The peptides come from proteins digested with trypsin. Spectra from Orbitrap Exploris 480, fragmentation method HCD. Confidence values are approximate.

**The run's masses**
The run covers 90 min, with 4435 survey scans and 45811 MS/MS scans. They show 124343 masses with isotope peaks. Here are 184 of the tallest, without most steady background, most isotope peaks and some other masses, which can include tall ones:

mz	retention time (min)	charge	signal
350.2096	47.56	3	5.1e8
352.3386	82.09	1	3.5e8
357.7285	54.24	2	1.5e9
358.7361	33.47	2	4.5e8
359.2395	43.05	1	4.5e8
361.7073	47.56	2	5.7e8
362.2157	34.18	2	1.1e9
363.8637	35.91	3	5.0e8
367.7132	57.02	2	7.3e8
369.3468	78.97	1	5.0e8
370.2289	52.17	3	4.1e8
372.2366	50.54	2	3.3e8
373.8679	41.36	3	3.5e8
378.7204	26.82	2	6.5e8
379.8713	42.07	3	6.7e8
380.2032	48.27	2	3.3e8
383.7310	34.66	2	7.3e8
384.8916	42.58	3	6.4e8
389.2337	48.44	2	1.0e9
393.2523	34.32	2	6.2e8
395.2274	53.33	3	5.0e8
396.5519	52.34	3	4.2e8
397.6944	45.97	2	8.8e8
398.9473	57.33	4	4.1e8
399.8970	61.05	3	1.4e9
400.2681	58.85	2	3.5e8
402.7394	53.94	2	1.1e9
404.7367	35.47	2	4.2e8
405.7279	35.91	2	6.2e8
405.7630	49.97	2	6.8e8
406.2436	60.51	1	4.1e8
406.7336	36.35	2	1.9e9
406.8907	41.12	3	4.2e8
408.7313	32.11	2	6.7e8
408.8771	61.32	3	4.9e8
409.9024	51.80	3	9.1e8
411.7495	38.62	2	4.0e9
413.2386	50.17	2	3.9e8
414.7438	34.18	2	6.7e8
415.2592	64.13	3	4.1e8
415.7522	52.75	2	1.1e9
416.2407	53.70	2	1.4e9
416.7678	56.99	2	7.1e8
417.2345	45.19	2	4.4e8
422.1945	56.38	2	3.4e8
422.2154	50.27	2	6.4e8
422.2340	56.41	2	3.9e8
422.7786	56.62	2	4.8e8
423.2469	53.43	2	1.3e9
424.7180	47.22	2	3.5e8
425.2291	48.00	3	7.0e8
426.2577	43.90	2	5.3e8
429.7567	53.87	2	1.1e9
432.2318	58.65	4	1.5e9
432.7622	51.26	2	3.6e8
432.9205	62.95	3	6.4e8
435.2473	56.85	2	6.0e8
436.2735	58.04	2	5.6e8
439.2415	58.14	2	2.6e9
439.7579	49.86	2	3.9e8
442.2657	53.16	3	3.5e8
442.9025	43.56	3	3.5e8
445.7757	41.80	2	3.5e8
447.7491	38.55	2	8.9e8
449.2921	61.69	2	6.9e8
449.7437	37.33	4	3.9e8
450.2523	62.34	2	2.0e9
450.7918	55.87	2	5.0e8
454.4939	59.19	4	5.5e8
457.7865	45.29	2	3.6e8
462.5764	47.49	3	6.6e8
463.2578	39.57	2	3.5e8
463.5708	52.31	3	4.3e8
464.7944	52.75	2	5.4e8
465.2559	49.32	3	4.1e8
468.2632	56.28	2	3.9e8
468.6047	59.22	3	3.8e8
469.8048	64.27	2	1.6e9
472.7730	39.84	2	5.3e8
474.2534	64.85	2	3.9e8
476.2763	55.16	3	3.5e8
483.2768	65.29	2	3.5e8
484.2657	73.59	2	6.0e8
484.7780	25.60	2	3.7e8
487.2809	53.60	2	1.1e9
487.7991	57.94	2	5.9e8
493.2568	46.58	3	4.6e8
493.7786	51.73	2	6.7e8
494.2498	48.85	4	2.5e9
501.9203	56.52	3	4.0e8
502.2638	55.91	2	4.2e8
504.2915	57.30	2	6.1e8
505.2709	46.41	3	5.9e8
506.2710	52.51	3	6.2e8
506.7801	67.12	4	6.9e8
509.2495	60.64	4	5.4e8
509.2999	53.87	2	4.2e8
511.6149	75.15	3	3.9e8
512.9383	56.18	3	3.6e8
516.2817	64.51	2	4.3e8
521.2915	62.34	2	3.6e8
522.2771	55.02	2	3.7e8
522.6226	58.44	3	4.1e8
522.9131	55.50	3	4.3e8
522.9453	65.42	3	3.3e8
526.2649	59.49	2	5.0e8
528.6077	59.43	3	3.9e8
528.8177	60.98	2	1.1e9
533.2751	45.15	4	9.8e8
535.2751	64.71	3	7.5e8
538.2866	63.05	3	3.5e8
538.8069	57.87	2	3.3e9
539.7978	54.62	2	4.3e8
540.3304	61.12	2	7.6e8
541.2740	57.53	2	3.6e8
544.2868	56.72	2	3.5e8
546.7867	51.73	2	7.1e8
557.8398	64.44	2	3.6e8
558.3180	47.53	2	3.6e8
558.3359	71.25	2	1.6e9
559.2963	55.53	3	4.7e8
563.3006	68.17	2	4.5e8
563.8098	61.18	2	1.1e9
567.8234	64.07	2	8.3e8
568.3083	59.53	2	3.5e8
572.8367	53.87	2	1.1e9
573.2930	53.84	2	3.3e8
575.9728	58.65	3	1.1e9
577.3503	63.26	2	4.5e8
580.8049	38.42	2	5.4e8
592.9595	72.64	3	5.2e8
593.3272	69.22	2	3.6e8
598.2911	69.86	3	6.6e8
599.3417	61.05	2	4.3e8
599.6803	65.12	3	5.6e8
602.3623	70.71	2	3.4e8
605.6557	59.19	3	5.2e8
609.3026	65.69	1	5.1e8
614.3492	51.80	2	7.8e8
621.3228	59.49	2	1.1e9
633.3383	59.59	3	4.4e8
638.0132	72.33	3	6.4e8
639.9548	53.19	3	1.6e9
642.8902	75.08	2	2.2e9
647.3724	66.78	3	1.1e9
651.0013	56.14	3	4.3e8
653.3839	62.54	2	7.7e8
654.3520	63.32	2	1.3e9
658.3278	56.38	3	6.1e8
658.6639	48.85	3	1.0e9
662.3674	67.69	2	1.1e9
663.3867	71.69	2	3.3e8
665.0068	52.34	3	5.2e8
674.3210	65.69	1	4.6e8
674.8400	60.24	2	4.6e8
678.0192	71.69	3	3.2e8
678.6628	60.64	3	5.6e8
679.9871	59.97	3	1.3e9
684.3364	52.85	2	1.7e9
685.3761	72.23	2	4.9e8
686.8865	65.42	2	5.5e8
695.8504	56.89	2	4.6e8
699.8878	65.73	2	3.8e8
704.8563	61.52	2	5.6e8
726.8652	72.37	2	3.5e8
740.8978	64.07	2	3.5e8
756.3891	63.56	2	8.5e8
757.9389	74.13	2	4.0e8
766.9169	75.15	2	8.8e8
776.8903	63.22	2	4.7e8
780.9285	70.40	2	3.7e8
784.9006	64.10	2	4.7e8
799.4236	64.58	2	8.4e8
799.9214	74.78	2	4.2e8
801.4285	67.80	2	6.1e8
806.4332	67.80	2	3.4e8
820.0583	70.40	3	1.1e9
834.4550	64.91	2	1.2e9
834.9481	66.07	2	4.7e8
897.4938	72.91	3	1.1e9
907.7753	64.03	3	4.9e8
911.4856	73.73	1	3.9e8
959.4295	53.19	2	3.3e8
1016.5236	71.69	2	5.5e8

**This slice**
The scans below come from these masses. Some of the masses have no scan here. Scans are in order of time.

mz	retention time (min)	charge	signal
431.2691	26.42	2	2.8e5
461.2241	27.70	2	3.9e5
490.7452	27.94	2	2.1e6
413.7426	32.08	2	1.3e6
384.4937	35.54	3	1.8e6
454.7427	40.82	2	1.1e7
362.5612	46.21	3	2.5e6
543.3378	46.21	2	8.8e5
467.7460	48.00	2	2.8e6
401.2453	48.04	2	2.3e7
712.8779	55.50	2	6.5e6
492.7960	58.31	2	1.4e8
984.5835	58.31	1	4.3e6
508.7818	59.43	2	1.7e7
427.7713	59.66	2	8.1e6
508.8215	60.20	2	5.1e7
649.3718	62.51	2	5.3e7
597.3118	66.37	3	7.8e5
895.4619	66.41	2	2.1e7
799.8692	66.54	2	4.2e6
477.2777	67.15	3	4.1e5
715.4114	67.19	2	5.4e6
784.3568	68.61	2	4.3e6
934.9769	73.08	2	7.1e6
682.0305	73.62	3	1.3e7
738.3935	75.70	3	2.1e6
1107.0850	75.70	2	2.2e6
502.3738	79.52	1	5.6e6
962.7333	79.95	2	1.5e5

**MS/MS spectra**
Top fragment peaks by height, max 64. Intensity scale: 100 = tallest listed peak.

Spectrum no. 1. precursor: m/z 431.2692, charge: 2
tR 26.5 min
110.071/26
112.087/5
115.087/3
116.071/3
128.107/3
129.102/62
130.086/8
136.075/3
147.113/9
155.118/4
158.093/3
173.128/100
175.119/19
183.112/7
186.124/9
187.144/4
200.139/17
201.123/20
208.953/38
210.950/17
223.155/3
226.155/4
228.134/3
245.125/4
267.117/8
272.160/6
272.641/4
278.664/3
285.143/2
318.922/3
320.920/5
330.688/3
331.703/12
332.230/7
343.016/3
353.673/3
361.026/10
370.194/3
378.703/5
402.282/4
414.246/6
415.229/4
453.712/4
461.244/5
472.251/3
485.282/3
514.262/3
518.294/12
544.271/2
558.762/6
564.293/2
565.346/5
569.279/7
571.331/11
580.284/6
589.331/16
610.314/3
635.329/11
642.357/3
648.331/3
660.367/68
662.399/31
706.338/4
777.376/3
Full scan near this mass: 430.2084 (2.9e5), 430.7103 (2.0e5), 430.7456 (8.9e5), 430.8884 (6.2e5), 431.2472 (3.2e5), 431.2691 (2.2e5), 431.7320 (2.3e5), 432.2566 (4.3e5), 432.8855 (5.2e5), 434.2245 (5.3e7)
Proposed peptide: AKPYVKR (unlikely)
Marked peaks: 175.119 -> y1; 402.282 -> y3; 565.346 -> y4; 662.399 -> y5; 331.703 -> y5++; 200.139 -> b2; 158.093 -> y1-NH3; 183.112 -> b2-NH3; 112.087 -> R-NH3 immonium; 136.075 -> Y immonium

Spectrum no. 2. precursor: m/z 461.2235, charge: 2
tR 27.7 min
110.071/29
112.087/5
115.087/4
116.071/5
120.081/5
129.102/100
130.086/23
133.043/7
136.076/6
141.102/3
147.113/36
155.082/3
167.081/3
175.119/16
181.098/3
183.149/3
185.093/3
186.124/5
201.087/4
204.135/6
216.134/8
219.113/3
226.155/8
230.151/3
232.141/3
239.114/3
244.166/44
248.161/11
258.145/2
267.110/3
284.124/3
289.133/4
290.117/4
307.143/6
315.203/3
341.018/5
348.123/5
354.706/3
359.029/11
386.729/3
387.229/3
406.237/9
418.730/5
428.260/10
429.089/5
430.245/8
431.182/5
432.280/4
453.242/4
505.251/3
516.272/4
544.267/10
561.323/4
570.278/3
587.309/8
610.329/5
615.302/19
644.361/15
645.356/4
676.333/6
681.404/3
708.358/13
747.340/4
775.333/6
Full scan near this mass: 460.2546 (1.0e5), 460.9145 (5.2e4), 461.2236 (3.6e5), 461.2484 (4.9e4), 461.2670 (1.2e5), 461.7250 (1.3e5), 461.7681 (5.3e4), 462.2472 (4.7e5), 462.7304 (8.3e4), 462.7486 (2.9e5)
Proposed peptide: RC[+57.0215]NLAC[+57.0215]K (possible)
Marked peaks: 147.113 -> y1; 307.143 -> y2; 431.182 -> b3; 544.267 -> b4; 615.302 -> b5; 775.333 -> b6; 129.102 -> y1-H2O; 130.086 -> y1-NH3; 289.133 -> y2-H2O; 290.117 -> y2-NH3; 516.272 -> a4; 587.309 -> a5; 747.340 -> a6; 112.087 -> R-NH3 immonium; 133.043 -> C(cam) immonium

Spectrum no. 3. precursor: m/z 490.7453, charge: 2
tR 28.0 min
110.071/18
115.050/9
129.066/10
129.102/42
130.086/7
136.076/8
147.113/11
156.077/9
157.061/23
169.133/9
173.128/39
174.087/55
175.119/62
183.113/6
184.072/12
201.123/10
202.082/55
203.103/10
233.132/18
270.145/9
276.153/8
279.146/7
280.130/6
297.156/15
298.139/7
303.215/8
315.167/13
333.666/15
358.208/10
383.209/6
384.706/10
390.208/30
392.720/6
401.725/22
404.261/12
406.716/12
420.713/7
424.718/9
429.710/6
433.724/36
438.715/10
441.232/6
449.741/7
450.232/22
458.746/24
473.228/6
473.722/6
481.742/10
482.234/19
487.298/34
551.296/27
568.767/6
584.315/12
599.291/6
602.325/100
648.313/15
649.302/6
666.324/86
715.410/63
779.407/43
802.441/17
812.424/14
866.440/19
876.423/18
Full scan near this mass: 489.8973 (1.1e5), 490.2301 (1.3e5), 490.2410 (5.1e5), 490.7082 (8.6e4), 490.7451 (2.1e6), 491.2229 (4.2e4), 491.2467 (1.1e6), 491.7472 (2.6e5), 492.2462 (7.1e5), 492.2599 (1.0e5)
Proposed peptide: NSLDM[+15.9949]TKR (confident)
Marked peaks: 175.119 -> y1; 303.215 -> y2; 404.261 -> y3; 551.296 -> y4; 276.153 -> y4++; 666.324 -> y5; 333.666 -> y5++; 779.407 -> y6; 390.208 -> y6++; 866.440 -> y7; 433.724 -> y7++; 202.082 -> b2; 315.167 -> b3; 487.298 -> y4-CH4SO; 602.325 -> y5-CH4SO; 648.313 -> y5-H2O; 649.302 -> y5-NH3; 715.410 -> y6-CH4SO; 358.208 -> y6-CH4SO++; 802.441 -> y7-CH4SO; 401.725 -> y7-CH4SO++; 424.718 -> y7-H2O++; 184.072 -> b2-H2O; 297.156 -> b3-H2O; 298.139 -> b3-NH3; 174.087 -> a2; 458.746 -> precursor-CH4SO++; 481.742 -> precursor-H2O++; 482.234 -> precursor-NH3++; 173.128 -> SL-CO internal; 183.113 -> SL-H2O internal; 201.123 -> SL internal

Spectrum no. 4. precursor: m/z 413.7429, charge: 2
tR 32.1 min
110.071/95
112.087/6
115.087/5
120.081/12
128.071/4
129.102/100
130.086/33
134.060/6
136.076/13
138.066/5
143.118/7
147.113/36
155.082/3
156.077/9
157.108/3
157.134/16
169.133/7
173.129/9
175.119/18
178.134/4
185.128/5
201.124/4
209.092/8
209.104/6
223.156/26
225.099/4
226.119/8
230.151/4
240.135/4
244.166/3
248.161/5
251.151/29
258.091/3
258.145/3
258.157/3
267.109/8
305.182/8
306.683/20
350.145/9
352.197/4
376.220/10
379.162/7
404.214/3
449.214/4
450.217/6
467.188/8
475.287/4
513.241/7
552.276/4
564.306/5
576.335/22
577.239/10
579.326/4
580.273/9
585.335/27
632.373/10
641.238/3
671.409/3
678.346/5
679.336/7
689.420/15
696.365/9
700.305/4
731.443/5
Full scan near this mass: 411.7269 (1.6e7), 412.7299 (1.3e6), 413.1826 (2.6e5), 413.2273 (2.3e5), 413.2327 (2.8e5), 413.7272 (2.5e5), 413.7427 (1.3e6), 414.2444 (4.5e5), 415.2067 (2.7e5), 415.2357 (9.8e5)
Proposed peptide: HLTVAGTK (confident)
Marked peaks: 147.113 -> y1; 248.161 -> y2; 305.182 -> y3; 376.220 -> y4; 475.287 -> y5; 576.335 -> y6; 689.420 -> y7; 251.151 -> b2; 352.197 -> b3; 579.326 -> b6; 129.102 -> y1-H2O; 130.086 -> y1-NH3; 230.151 -> y2-H2O; 671.409 -> y7-H2O; 223.156 -> a2; 173.129 -> TV-CO internal; 201.124 -> TV internal; 110.071 -> H immonium

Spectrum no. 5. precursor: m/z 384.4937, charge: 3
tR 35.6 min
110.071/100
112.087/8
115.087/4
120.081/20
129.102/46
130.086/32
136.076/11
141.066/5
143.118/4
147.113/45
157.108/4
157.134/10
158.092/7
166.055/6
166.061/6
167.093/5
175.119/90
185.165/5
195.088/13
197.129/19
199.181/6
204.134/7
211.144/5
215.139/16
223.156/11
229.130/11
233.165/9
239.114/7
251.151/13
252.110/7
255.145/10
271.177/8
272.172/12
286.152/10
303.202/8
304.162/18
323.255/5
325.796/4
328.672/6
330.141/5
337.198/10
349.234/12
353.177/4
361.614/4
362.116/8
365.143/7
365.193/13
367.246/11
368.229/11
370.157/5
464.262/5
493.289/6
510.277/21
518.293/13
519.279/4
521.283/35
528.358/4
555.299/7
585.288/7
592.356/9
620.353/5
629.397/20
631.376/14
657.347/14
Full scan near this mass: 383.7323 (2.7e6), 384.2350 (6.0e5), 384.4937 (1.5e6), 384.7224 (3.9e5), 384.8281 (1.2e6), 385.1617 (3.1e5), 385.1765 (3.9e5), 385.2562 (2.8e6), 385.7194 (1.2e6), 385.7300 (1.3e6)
Proposed peptide: unidentified
Part of the spectrum fits: HGGIVGVK/2 at m/z 383.73, with 147.113 -> y1; 195.088 -> b2; 252.110 -> b3; 303.202 -> y3; 365.193 -> b4; 464.262 -> b5; 521.283 -> b6; 620.353 -> b7; 629.397 -> y7

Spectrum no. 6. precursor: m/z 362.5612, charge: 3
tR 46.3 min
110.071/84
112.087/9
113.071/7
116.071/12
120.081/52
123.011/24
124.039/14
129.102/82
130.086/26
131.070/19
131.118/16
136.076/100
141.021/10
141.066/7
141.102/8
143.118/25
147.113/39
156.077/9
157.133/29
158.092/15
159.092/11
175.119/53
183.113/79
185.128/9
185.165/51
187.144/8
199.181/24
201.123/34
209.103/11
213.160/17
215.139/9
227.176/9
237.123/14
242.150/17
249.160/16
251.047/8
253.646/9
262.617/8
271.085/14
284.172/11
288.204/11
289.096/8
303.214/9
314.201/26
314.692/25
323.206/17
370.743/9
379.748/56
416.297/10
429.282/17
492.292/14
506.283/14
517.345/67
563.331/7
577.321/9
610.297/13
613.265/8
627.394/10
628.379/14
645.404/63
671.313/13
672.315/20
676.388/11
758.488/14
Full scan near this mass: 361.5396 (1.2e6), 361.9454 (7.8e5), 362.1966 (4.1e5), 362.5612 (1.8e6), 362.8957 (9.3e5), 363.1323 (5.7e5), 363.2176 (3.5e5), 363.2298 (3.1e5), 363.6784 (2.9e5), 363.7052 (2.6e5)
Proposed peptide: EVVLQTIKR (confident)
Marked peaks: 175.119 -> y1; 303.214 -> y2; 416.297 -> y3; 517.345 -> y4; 645.404 -> y5; 323.206 -> y5++; 758.488 -> y6; 379.748 -> y6++; 429.282 -> y7++; 158.092 -> y1-NH3; 627.394 -> y5-H2O; 628.379 -> y5-NH3; 314.201 -> y5-H2O++; 314.692 -> y5-NH3++; 370.743 -> y6-H2O++; 201.123 -> a2; 112.087 -> R-NH3 immonium

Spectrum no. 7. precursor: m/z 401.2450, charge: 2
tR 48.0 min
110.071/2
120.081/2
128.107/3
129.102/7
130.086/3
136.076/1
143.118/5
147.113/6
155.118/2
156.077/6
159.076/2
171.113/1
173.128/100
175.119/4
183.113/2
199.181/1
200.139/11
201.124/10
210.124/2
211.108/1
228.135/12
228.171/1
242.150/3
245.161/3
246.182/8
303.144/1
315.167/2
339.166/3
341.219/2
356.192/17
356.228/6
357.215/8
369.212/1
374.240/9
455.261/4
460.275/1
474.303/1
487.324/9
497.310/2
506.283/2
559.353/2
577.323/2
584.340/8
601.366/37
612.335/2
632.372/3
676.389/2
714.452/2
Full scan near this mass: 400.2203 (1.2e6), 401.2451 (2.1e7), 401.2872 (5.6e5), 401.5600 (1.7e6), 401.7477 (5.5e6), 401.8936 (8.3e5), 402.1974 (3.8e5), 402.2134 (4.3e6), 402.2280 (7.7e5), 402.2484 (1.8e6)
Proposed peptide: SLNIQVK (confident)
Marked peaks: 147.113 -> y1; 246.182 -> y2; 374.240 -> y3; 487.324 -> y4; 601.366 -> y5; 714.452 -> y6; 201.124 -> b2; 315.167 -> b3; 129.102 -> y1-H2O; 130.086 -> y1-NH3; 228.171 -> y2-H2O; 356.228 -> y3-H2O; 357.215 -> y3-NH3; 584.340 -> y5-NH3; 183.113 -> b2-H2O; 173.128 -> a2; 200.139 -> LN-CO internal; 228.135 -> LN internal; 242.150 -> IQ internal; 341.219 -> LNI internal; 356.192 -> NIQ internal; 455.261 -> NIQV internal

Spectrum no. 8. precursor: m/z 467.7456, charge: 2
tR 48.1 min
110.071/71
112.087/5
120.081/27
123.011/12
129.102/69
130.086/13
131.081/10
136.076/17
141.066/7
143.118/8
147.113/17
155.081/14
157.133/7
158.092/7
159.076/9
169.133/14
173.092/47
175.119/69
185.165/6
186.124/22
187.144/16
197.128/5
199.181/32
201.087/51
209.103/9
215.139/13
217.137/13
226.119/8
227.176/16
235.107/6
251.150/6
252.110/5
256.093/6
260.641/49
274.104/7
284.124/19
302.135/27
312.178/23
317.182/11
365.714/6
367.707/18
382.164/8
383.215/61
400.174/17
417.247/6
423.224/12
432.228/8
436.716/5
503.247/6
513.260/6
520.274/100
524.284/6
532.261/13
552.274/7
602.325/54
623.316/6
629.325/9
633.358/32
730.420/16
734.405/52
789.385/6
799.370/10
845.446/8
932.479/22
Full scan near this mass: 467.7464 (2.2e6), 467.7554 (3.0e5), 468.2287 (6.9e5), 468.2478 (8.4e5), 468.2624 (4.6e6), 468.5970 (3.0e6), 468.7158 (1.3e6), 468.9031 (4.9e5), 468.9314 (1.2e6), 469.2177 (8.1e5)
Proposed peptide: AETLHAHR (confident)
Marked peaks: 175.119 -> y1; 312.178 -> y2; 383.215 -> y3; 520.274 -> y4; 260.641 -> y4++; 633.358 -> y5; 317.182 -> y5++; 734.405 -> y6; 367.707 -> y6++; 432.228 -> y7++; 201.087 -> b2; 302.135 -> b3; 552.274 -> b5; 623.316 -> b6; 158.092 -> y1-NH3; 503.247 -> y4-NH3; 423.224 -> y7-H2O++; 284.124 -> b3-H2O; 173.092 -> a2; 524.284 -> a5; 187.144 -> TL-CO internal; 197.128 -> TL-H2O internal; 209.103 -> HA internal; 215.139 -> TL internal; 251.150 -> LH internal; 110.071 -> H immonium; 112.087 -> R-NH3 immonium

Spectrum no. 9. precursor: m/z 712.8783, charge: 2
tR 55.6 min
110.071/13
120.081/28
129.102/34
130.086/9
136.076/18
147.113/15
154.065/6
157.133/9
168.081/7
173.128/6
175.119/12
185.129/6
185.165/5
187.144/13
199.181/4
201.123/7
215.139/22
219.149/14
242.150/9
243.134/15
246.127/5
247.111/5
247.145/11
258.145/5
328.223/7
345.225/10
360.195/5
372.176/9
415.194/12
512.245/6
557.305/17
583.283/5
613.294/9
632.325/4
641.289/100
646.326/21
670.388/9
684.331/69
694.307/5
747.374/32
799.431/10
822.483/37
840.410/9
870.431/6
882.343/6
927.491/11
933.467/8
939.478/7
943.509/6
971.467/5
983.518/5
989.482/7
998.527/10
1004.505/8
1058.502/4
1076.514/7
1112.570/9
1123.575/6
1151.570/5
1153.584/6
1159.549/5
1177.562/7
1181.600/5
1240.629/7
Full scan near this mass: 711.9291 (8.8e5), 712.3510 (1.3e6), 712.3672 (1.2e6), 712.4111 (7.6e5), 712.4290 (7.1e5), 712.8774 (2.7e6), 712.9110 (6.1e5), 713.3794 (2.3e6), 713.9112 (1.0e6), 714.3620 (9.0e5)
Proposed peptide: unknown

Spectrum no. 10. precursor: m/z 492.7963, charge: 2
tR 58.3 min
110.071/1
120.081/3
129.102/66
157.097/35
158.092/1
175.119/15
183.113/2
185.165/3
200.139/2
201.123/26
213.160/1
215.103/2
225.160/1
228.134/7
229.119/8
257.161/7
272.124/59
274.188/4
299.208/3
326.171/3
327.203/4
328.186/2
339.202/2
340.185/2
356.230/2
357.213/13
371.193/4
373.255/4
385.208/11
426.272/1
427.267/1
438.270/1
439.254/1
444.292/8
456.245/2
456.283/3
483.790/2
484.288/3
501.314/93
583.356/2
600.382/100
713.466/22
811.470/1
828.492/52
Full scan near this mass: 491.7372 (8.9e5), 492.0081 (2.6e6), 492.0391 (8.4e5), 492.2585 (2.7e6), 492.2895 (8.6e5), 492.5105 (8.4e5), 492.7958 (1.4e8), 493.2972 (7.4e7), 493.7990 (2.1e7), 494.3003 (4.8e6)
Proposed peptide: GVDIVGAVVR (confident)
Marked peaks: 175.119 -> y1; 274.188 -> y2; 373.255 -> y3; 444.292 -> y4; 501.314 -> y5; 600.382 -> y6; 713.466 -> y7; 828.492 -> y8; 157.097 -> b2; 272.124 -> b3; 385.208 -> b4; 158.092 -> y1-NH3; 257.161 -> y2-NH3; 356.230 -> y3-NH3; 427.267 -> y4-NH3; 583.356 -> y6-NH3; 811.470 -> y8-NH3; 129.102 -> a2; 357.213 -> a4; 483.790 -> precursor-H2O++; 185.165 -> IV-CO internal; 201.123 -> DI-CO internal; 213.160 -> IV internal; 215.103 -> VD internal; 228.134 -> VGA internal; 229.119 -> DI internal; 327.203 -> VGAV internal; 328.186 -> VDI internal

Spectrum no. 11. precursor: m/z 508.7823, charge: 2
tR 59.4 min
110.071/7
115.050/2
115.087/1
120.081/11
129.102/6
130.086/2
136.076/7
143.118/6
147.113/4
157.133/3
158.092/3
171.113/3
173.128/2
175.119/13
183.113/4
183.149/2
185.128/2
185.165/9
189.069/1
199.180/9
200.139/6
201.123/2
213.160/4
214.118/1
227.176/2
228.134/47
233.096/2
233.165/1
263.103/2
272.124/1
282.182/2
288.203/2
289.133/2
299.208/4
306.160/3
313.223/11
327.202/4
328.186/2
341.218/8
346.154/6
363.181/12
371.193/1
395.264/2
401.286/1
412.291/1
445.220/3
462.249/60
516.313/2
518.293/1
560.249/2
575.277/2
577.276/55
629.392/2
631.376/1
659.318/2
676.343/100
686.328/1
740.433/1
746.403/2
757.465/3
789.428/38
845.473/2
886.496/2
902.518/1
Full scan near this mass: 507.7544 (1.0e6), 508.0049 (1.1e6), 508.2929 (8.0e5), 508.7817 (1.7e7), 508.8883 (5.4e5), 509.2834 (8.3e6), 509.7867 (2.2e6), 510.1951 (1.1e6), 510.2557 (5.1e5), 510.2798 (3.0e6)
Proposed peptide: GGLIVDVGMR (confident)
Marked peaks: 175.119 -> y1; 306.160 -> y2; 363.181 -> y3; 462.249 -> y4; 577.276 -> y5; 676.343 -> y6; 789.428 -> y7; 902.518 -> y8; 115.050 -> b2; 228.134 -> b3; 341.218 -> b4; 158.092 -> y1-NH3; 289.133 -> y2-NH3; 346.154 -> y3-NH3; 445.220 -> y4-NH3; 560.249 -> y5-NH3; 659.318 -> y6-NH3; 200.139 -> a3; 313.223 -> a4; 143.118 -> GL-CO internal; 171.113 -> GL internal; 185.165 -> IV-CO internal; 189.069 -> GM internal; 199.180 -> LI-CO internal; 213.160 -> IV internal; 227.176 -> LI internal; 272.124 -> DVG internal; 328.186 -> IVD internal; 371.193 -> VDVG internal

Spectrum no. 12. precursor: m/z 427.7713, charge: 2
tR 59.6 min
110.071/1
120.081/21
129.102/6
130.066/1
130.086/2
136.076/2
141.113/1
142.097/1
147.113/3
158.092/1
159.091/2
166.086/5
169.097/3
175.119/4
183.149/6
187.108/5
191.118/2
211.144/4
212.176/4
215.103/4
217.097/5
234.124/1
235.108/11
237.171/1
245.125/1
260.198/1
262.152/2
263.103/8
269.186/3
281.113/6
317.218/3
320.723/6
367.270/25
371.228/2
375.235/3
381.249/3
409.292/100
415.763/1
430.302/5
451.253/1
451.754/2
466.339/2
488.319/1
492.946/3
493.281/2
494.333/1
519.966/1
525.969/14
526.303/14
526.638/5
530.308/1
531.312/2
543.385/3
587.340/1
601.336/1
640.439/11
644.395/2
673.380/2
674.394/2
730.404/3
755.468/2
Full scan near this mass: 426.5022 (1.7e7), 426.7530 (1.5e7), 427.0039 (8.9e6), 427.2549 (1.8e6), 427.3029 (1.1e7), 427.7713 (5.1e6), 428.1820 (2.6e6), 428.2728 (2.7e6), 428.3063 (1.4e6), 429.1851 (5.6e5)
Proposed peptide: VDPLIGLK (possible) or VDPLLGLK (possible)
These differ only by I and L, which have the same mass.
Marked peaks for the first candidate: 147.113 -> y1; 260.198 -> y2; 317.218 -> y3; 430.302 -> y4; 543.385 -> y5; 640.439 -> y6; 320.723 -> y6++; 755.468 -> y7; 215.103 -> b2; 129.102 -> y1-H2O; 130.086 -> y1-NH3; 187.108 -> a2

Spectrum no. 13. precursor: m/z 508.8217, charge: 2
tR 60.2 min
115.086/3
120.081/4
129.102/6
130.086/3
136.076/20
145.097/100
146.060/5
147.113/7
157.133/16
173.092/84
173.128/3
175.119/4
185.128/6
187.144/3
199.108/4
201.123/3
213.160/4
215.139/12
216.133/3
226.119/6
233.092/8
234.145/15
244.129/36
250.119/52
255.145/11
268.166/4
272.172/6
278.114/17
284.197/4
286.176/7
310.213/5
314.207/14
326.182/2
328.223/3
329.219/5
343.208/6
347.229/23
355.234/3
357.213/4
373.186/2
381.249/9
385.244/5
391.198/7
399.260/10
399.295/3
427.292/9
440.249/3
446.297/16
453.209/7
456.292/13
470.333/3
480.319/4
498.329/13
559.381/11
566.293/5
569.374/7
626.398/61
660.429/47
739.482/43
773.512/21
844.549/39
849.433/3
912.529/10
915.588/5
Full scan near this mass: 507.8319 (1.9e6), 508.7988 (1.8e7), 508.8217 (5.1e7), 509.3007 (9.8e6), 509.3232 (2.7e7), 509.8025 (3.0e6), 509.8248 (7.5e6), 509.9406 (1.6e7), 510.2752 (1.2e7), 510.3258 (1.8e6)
Proposed peptide: TAAITLVLSK (confident)
Marked peaks: 147.113 -> y1; 234.145 -> y2; 347.229 -> y3; 446.297 -> y4; 559.381 -> y5; 660.429 -> y6; 773.512 -> y7; 844.549 -> y8; 915.588 -> y9; 173.092 -> b2; 244.129 -> b3; 357.213 -> b4; 129.102 -> y1-H2O; 130.086 -> y1-NH3; 329.219 -> y3-H2O; 226.119 -> b3-H2O; 440.249 -> b5-H2O; 145.097 -> a2; 216.133 -> a3; 157.133 -> AI-CO internal; 173.128 -> LS-CO internal; 185.128 -> AI internal; 187.144 -> IT-CO internal; 201.123 -> LS internal; 213.160 -> LV internal; 215.139 -> IT internal; 268.166 -> AIT-H2O internal; 286.176 -> AIT internal; 310.213 -> ITL-H2O internal; 314.207 -> TLV internal; 328.223 -> ITL internal; 399.260 -> AITL internal; 427.292 -> ITLV internal

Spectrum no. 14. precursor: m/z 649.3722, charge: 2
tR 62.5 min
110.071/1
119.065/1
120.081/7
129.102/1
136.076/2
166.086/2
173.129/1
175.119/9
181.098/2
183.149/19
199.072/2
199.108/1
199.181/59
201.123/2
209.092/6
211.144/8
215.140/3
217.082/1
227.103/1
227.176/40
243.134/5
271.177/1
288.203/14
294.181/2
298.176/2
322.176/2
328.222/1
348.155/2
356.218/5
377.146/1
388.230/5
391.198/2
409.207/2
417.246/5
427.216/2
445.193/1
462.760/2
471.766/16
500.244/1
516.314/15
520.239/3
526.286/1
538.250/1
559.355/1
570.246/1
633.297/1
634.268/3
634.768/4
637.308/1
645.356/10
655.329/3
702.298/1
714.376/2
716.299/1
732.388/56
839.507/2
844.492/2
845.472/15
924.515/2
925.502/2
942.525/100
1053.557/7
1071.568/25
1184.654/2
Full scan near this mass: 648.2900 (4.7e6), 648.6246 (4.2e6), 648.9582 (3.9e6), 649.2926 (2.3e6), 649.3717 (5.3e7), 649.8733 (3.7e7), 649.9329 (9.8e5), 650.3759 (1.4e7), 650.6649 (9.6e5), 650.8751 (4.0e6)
Proposed peptide: LLEPISEVEIR (confident)
Marked peaks: 175.119 -> y1; 288.203 -> y2; 417.246 -> y3; 516.314 -> y4; 645.356 -> y5; 732.388 -> y6; 845.472 -> y7; 942.525 -> y8; 471.766 -> y8++; 1071.568 -> y9; 1184.654 -> y10; 227.176 -> b2; 356.218 -> b3; 271.177 -> y2-NH3; 714.376 -> y6-H2O; 924.515 -> y8-H2O; 925.502 -> y8-NH3; 462.760 -> y8-H2O++; 1053.557 -> y9-H2O; 199.181 -> a2; 328.222 -> a3; 173.129 -> IS-CO internal; 183.149 -> PI-CO internal; 199.072 -> SE-H2O internal; 199.108 -> EP-CO internal; 201.123 -> IS internal; 209.092 -> EP-H2O internal; 211.144 -> PI internal; 215.140 -> LE-CO internal; 217.082 -> SE internal; 227.103 -> EP internal; 243.134 -> LE internal; 298.176 -> PIS internal; 427.216 -> EPIS internal; 445.193 -> SEVE internal; 526.286 -> PISEV internal; 655.329 -> PISEVE internal

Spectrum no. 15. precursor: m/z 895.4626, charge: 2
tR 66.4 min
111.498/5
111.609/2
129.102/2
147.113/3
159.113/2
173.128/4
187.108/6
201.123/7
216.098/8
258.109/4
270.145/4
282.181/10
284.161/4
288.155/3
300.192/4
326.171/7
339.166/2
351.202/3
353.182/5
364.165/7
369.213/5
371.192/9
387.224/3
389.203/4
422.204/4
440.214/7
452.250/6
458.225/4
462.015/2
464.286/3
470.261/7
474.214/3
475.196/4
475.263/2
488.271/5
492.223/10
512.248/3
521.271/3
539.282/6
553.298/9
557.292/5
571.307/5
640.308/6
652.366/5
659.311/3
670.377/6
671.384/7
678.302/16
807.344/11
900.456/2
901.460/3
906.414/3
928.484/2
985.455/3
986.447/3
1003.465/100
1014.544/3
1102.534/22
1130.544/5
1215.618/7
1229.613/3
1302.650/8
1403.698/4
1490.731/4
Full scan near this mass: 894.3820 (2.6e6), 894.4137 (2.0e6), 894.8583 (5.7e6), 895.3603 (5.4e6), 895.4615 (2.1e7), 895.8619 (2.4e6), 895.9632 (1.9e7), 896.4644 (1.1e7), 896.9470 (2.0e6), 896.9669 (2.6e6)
Proposed peptide: VSISTSLVPVEWQGC[+57.0215]K (confident)
Marked peaks: 147.113 -> y1; 364.165 -> y3; 492.223 -> y4; 678.302 -> y5; 807.344 -> y6; 906.414 -> y7; 1003.465 -> y8; 1102.534 -> y9; 1215.618 -> y10; 1302.650 -> y11; 1403.698 -> y12; 1490.731 -> y13; 187.108 -> b2; 300.192 -> b3; 387.224 -> b4; 488.271 -> b5; 129.102 -> y1-H2O; 474.214 -> y4-H2O; 475.196 -> y4-NH3; 985.455 -> y8-H2O; 986.447 -> y8-NH3; 282.181 -> b3-H2O; 369.213 -> b4-H2O; 470.261 -> b5-H2O; 557.292 -> b6-H2O; 670.377 -> b7-H2O; 159.113 -> a2; 173.128 -> SI-CO internal; 201.123 -> SI internal; 270.145 -> SIS-H2O internal; 288.155 -> SIS internal; 326.171 -> PVE internal; 389.203 -> SIST internal; 512.248 -> PVEW internal; 640.308 -> PVEWQ internal

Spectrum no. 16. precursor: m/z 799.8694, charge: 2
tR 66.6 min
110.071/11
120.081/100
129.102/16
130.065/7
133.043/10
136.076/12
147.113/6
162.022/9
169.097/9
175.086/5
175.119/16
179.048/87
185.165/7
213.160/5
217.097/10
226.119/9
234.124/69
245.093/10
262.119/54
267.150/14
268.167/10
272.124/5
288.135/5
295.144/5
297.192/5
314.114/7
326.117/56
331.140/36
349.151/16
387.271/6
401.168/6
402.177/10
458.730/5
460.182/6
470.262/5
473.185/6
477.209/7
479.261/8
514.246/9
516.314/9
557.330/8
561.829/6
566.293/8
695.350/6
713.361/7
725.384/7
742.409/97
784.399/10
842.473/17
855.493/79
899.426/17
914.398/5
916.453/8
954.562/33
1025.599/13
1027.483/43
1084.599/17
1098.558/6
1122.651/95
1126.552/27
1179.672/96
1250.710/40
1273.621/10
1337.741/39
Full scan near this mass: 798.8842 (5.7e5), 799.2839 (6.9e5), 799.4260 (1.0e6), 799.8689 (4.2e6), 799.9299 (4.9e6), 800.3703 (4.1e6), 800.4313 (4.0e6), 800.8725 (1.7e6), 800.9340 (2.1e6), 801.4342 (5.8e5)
Proposed peptide: LVEHSFADQVFFC[+57.0215] (confident)
Marked peaks: 179.048 -> y1; 326.117 -> y2; 473.185 -> y3; 213.160 -> b2; 479.261 -> b4; 566.293 -> b5; 713.361 -> b6; 784.399 -> b7; 899.426 -> b8; 1027.483 -> b9; 514.246 -> b9++; 1126.552 -> b10; 1273.621 -> b11; 695.350 -> b6-H2O; 185.165 -> a2; 1098.558 -> a10; 110.071 -> H immonium; 120.081 -> F immonium; 133.043 -> C(cam) immonium

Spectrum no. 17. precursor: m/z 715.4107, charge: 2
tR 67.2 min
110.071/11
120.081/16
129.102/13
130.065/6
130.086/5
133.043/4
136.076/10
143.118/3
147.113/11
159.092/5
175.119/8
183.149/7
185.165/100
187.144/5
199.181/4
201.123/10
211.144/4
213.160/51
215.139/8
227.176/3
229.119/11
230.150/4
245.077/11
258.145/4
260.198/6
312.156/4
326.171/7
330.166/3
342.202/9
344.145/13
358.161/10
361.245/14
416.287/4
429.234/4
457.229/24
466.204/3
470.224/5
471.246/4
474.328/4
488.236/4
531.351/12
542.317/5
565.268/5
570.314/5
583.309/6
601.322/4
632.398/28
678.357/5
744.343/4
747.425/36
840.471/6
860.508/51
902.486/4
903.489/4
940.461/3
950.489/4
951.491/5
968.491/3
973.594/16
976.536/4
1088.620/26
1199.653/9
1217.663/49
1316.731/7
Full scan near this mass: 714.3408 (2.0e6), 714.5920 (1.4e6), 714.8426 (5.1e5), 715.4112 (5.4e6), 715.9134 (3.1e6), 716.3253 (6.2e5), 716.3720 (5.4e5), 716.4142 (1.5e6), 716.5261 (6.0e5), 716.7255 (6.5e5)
Proposed peptide: IVEDIIDTGLTLK (confident)
Marked peaks: 147.113 -> y1; 260.198 -> y2; 361.245 -> y3; 474.328 -> y4; 531.351 -> y5; 632.398 -> y6; 747.425 -> y7; 860.508 -> y8; 973.594 -> y9; 1088.620 -> y10; 1217.663 -> y11; 1316.731 -> y12; 213.160 -> b2; 342.202 -> b3; 457.229 -> b4; 570.314 -> b5; 129.102 -> y1-H2O; 130.086 -> y1-NH3; 1199.653 -> y11-H2O; 185.165 -> a2; 429.234 -> a4; 542.317 -> a5; 187.144 -> LT-CO internal; 199.181 -> II-CO internal; 201.123 -> VE-CO internal; 215.139 -> LT internal; 227.176 -> II internal; 229.119 -> VE internal; 245.077 -> ED internal; 312.156 -> IDT-H2O internal; 330.166 -> IDT internal; 344.145 -> VED internal; 358.161 -> EDI internal; 471.246 -> EDII internal

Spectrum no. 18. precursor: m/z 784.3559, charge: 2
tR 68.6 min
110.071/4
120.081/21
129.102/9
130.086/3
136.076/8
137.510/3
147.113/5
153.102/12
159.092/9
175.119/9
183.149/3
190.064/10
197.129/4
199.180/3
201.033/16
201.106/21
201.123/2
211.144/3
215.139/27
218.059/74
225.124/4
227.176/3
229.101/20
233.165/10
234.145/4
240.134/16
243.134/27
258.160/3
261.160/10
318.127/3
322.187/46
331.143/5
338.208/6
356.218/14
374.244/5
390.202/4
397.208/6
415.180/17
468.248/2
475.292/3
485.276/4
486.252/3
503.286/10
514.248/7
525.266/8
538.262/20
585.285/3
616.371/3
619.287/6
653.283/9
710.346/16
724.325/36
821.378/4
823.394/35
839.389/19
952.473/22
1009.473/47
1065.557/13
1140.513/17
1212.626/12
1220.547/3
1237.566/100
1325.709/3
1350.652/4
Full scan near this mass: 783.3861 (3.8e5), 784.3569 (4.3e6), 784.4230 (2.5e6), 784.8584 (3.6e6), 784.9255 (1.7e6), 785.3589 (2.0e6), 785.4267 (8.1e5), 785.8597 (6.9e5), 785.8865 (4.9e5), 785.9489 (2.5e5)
Proposed peptide: GC[+57.0215]IPMWVADTDFR (confident)
Marked peaks: 175.119 -> y1; 322.187 -> y2; 538.262 -> y4; 653.283 -> y5; 724.325 -> y6; 823.394 -> y7; 1009.473 -> y8; 1140.513 -> y9; 1237.566 -> y10; 619.287 -> y10++; 1350.652 -> y11; 218.059 -> b2; 331.143 -> b3; 1220.547 -> y10-NH3; 190.064 -> a2; 183.149 -> IP-CO internal; 201.106 -> PM-CO internal; 211.144 -> IP internal; 229.101 -> PM internal; 318.127 -> MW internal; 415.180 -> PMW internal; 514.248 -> PMWV internal; 585.285 -> PMWVA internal; 120.081 -> F immonium; 159.092 -> W immonium
Probable second peptide in the scan: EIIFLIEGQGAYSK/2 at m/z 784.42, with 147.113 -> y1; 234.145 -> y2; 243.134 -> b2; 356.218 -> b3; 397.208 -> y3; 468.248 -> y4; 503.286 -> b4; 525.266 -> y5; 616.371 -> b5; 710.346 -> y7; 839.389 -> y8; 952.473 -> y9; 1065.557 -> y10; 1212.626 -> y11; 1325.709 -> y12

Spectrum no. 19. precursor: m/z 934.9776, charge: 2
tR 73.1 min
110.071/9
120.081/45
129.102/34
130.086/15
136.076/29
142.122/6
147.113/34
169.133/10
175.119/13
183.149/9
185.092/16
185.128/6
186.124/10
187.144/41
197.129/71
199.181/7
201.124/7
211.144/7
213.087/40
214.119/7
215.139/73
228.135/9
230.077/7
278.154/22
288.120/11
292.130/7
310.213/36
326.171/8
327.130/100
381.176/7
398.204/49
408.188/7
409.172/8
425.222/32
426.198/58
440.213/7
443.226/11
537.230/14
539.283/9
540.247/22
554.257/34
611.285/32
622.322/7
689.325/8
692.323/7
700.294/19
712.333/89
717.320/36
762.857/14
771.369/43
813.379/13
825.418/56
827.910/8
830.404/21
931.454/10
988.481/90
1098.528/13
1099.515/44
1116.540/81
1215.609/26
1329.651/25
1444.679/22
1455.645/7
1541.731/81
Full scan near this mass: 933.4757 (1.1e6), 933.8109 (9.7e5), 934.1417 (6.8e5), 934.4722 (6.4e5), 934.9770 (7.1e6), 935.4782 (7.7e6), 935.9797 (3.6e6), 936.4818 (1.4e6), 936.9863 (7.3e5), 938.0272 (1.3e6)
Proposed peptide: LTIPDNVQYITADFMK (confident)
Marked peaks: 147.113 -> y1; 278.154 -> y2; 425.222 -> y3; 540.247 -> y4; 611.285 -> y5; 712.333 -> y6; 825.418 -> y7; 988.481 -> y8; 1116.540 -> y9; 1215.609 -> y10; 1329.651 -> y11; 1444.679 -> y12; 1541.731 -> y13; 771.369 -> y13++; 827.910 -> y14++; 215.139 -> b2; 129.102 -> y1-H2O; 130.086 -> y1-NH3; 1098.528 -> y9-H2O; 1099.515 -> y9-NH3; 762.857 -> y13-NH3++; 197.129 -> b2-H2O; 310.213 -> b3-H2O; 187.144 -> a2; 183.149 -> IP-CO internal; 185.092 -> PD-CO internal; 186.124 -> NV-CO internal; 211.144 -> IP internal; 213.087 -> PD internal; 214.119 -> NV internal; 228.135 -> VQ internal; 230.077 -> DN internal; 288.120 -> TAD internal; 292.130 -> QY internal; 326.171 -> IPD internal; 327.130 -> PDN internal; 426.198 -> PDNV internal; 440.213 -> IPDN internal; 554.257 -> PDNVQ internal; 717.320 -> PDNVQY internal; 120.081 -> F immonium; 136.076 -> Y immonium

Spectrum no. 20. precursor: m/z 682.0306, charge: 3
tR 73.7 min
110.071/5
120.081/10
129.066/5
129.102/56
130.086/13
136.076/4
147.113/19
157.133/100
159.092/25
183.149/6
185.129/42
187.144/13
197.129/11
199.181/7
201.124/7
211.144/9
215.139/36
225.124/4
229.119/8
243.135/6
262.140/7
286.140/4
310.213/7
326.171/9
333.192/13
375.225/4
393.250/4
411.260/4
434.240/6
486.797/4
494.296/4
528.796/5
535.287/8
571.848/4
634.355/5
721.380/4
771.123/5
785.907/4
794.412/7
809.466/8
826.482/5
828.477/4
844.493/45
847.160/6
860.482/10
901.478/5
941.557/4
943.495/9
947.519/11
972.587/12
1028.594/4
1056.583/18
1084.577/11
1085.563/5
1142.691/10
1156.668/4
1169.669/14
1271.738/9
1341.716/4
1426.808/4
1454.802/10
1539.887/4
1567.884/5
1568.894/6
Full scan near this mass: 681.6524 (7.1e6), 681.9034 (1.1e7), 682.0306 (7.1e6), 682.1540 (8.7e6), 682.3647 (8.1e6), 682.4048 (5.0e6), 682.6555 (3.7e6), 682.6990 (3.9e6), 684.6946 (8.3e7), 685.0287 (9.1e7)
Proposed peptide: EITLEQFVHSPFQLLDK (confident)
Marked peaks: 147.113 -> y1; 262.140 -> y2; 375.225 -> y3; 860.482 -> y7; 947.519 -> y8; 1084.577 -> y9; 794.412 -> y13++; 901.478 -> y15++; 243.135 -> b2; 129.102 -> y1-H2O; 130.086 -> y1-NH3; 721.380 -> y12-NH3++; 785.907 -> y13-NH3++; 225.124 -> b2-H2O; 326.171 -> b3-H2O; 215.139 -> a2; 110.071 -> H immonium; 120.081 -> F immonium
Probable second peptide in the scan: ALLDGTVFRAPVLVEGIKPLVTTWK/4 at m/z 681.65, with 185.129 -> b2; 333.192 -> y2; 434.240 -> y3; 535.287 -> y4; 634.355 -> y5; 844.493 -> y7; 972.587 -> y8; 1142.691 -> y10; 1271.738 -> y11

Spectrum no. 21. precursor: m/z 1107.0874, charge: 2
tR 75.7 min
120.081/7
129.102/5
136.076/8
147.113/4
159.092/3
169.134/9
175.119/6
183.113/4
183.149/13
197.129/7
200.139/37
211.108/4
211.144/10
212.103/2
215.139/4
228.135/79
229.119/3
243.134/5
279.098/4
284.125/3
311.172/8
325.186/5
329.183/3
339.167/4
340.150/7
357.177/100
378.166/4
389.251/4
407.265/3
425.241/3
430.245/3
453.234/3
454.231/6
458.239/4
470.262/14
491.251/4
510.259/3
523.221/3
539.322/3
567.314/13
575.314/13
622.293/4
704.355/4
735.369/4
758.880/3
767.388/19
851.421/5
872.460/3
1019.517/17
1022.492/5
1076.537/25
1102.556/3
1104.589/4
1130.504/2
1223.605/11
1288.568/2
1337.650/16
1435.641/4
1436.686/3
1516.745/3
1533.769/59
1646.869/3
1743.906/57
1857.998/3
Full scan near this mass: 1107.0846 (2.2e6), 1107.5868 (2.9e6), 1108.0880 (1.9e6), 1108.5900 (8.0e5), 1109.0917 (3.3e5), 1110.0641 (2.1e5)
Proposed peptide: NIEIPIPVNFGPAFEGETIR (confident)
Marked peaks: 175.119 -> y1; 389.251 -> y3; 575.314 -> y5; 704.355 -> y6; 851.421 -> y7; 1019.517 -> y9; 1076.537 -> y10; 1223.605 -> y11; 1337.650 -> y12; 1533.769 -> y14; 767.388 -> y14++; 1646.869 -> y15; 1743.906 -> y16; 872.460 -> y16++; 228.135 -> b2; 357.177 -> b3; 470.262 -> b4; 567.314 -> b5; 1516.745 -> y14-NH3; 758.880 -> y14-NH3++; 211.108 -> b2-NH3; 339.167 -> b3-H2O; 340.150 -> b3-NH3; 453.234 -> b4-NH3; 200.139 -> a2; 329.183 -> a3; 539.322 -> a5; 169.134 -> PV-CO internal; 183.149 -> IP-CO internal; 197.129 -> PV internal; 211.144 -> IP internal; 215.139 -> TI internal; 243.134 -> IE internal; 311.172 -> PVN internal; 407.265 -> PIPV internal; 458.239 -> PVNF internal; 120.081 -> F immonium

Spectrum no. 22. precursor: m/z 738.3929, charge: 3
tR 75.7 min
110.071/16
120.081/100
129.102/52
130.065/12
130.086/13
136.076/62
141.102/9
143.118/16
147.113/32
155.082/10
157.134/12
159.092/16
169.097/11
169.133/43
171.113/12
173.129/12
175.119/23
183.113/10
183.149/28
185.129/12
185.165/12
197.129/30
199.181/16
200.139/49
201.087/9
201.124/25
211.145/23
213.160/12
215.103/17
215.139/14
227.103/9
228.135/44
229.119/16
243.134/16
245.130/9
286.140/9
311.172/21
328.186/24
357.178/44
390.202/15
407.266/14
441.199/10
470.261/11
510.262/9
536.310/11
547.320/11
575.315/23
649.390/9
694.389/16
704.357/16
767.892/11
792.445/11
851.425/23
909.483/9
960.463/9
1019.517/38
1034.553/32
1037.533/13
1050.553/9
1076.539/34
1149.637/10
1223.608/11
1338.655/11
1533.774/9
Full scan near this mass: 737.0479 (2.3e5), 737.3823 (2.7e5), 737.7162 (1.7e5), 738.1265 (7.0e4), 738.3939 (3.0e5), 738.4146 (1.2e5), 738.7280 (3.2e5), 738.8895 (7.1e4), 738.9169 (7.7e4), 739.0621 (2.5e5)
The same neutral mass as scan 21, at another charge and at about the same time. Recurring here: that scan's y1, y5, y6, y7, y9, y10, y11 and y14.
Proposed peptide: NIEIPIPVNFGPAFEGETIR (confident)
Marked peaks: 175.119 -> y1; 575.315 -> y5; 704.357 -> y6; 851.425 -> y7; 1019.517 -> y9; 510.262 -> y9++; 1076.539 -> y10; 1223.608 -> y11; 1533.774 -> y14; 228.135 -> b2; 357.178 -> b3; 470.261 -> b4; 200.139 -> a2; 311.172 -> PVN internal; 407.266 -> PIPV internal; 120.081 -> F immonium

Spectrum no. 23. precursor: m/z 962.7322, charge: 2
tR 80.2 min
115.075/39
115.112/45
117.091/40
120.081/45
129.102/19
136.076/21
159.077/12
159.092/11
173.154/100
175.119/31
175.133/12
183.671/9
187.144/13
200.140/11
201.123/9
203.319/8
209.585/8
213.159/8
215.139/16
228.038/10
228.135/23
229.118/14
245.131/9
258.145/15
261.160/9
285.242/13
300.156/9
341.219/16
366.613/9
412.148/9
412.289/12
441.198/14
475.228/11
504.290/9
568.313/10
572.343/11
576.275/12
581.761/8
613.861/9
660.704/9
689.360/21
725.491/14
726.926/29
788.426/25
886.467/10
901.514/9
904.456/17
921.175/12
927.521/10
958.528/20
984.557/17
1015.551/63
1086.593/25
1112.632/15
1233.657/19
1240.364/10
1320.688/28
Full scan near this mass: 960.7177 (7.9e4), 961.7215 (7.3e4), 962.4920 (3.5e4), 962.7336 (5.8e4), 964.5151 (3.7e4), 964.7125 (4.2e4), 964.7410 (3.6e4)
Proposed peptide: no confident match
Part of the spectrum fits: KGLITLVASDNLNLLSFAGGIVITANDR/3 at m/z 962.54, with 175.119 -> y1; 412.289 -> b4; 475.228 -> y4; 576.275 -> y5; 689.360 -> y6; 725.491 -> b7; 788.426 -> y7; 901.514 -> y8; 958.528 -> y9; 1015.551 -> y10; 1086.593 -> y11; 1112.632 -> b11; 1233.657 -> y12; 1320.688 -> y13

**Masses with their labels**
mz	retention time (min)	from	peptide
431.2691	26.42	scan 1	AKPYVKR (only a guess)
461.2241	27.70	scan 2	RC[+57.0215]NLAC[+57.0215]K (only a guess)
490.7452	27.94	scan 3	NSLDM[+15.9949]TKR
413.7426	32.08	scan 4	HLTVAGTK
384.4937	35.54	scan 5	unassigned
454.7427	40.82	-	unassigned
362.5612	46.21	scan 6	EVVLQTIKR
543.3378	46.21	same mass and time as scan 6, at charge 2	EVVLQTIKR
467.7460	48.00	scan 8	AETLHAHR
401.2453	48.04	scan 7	SLNIQVK
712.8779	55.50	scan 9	unassigned
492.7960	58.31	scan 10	GVDIVGAVVR
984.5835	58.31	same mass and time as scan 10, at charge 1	GVDIVGAVVR
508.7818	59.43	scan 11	GGLIVDVGMR
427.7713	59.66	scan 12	VDPLIGLK (I or L uncertain)
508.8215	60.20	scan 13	TAAITLVLSK
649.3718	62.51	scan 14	LLEPISEVEIR
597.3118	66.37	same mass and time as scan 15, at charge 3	VSISTSLVPVEWQGC[+57.0215]K
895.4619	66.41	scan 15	VSISTSLVPVEWQGC[+57.0215]K
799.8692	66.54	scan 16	LVEHSFADQVFFC[+57.0215]
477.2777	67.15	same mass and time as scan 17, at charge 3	IVEDIIDTGLTLK
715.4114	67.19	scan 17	IVEDIIDTGLTLK
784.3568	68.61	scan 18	GC[+57.0215]IPMWVADTDFR
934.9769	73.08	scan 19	LTIPDNVQYITADFMK
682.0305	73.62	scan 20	EITLEQFVHSPFQLLDK
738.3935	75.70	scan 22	NIEIPIPVNFGPAFEGETIR
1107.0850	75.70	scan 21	NIEIPIPVNFGPAFEGETIR
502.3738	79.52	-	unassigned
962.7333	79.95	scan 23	unassigned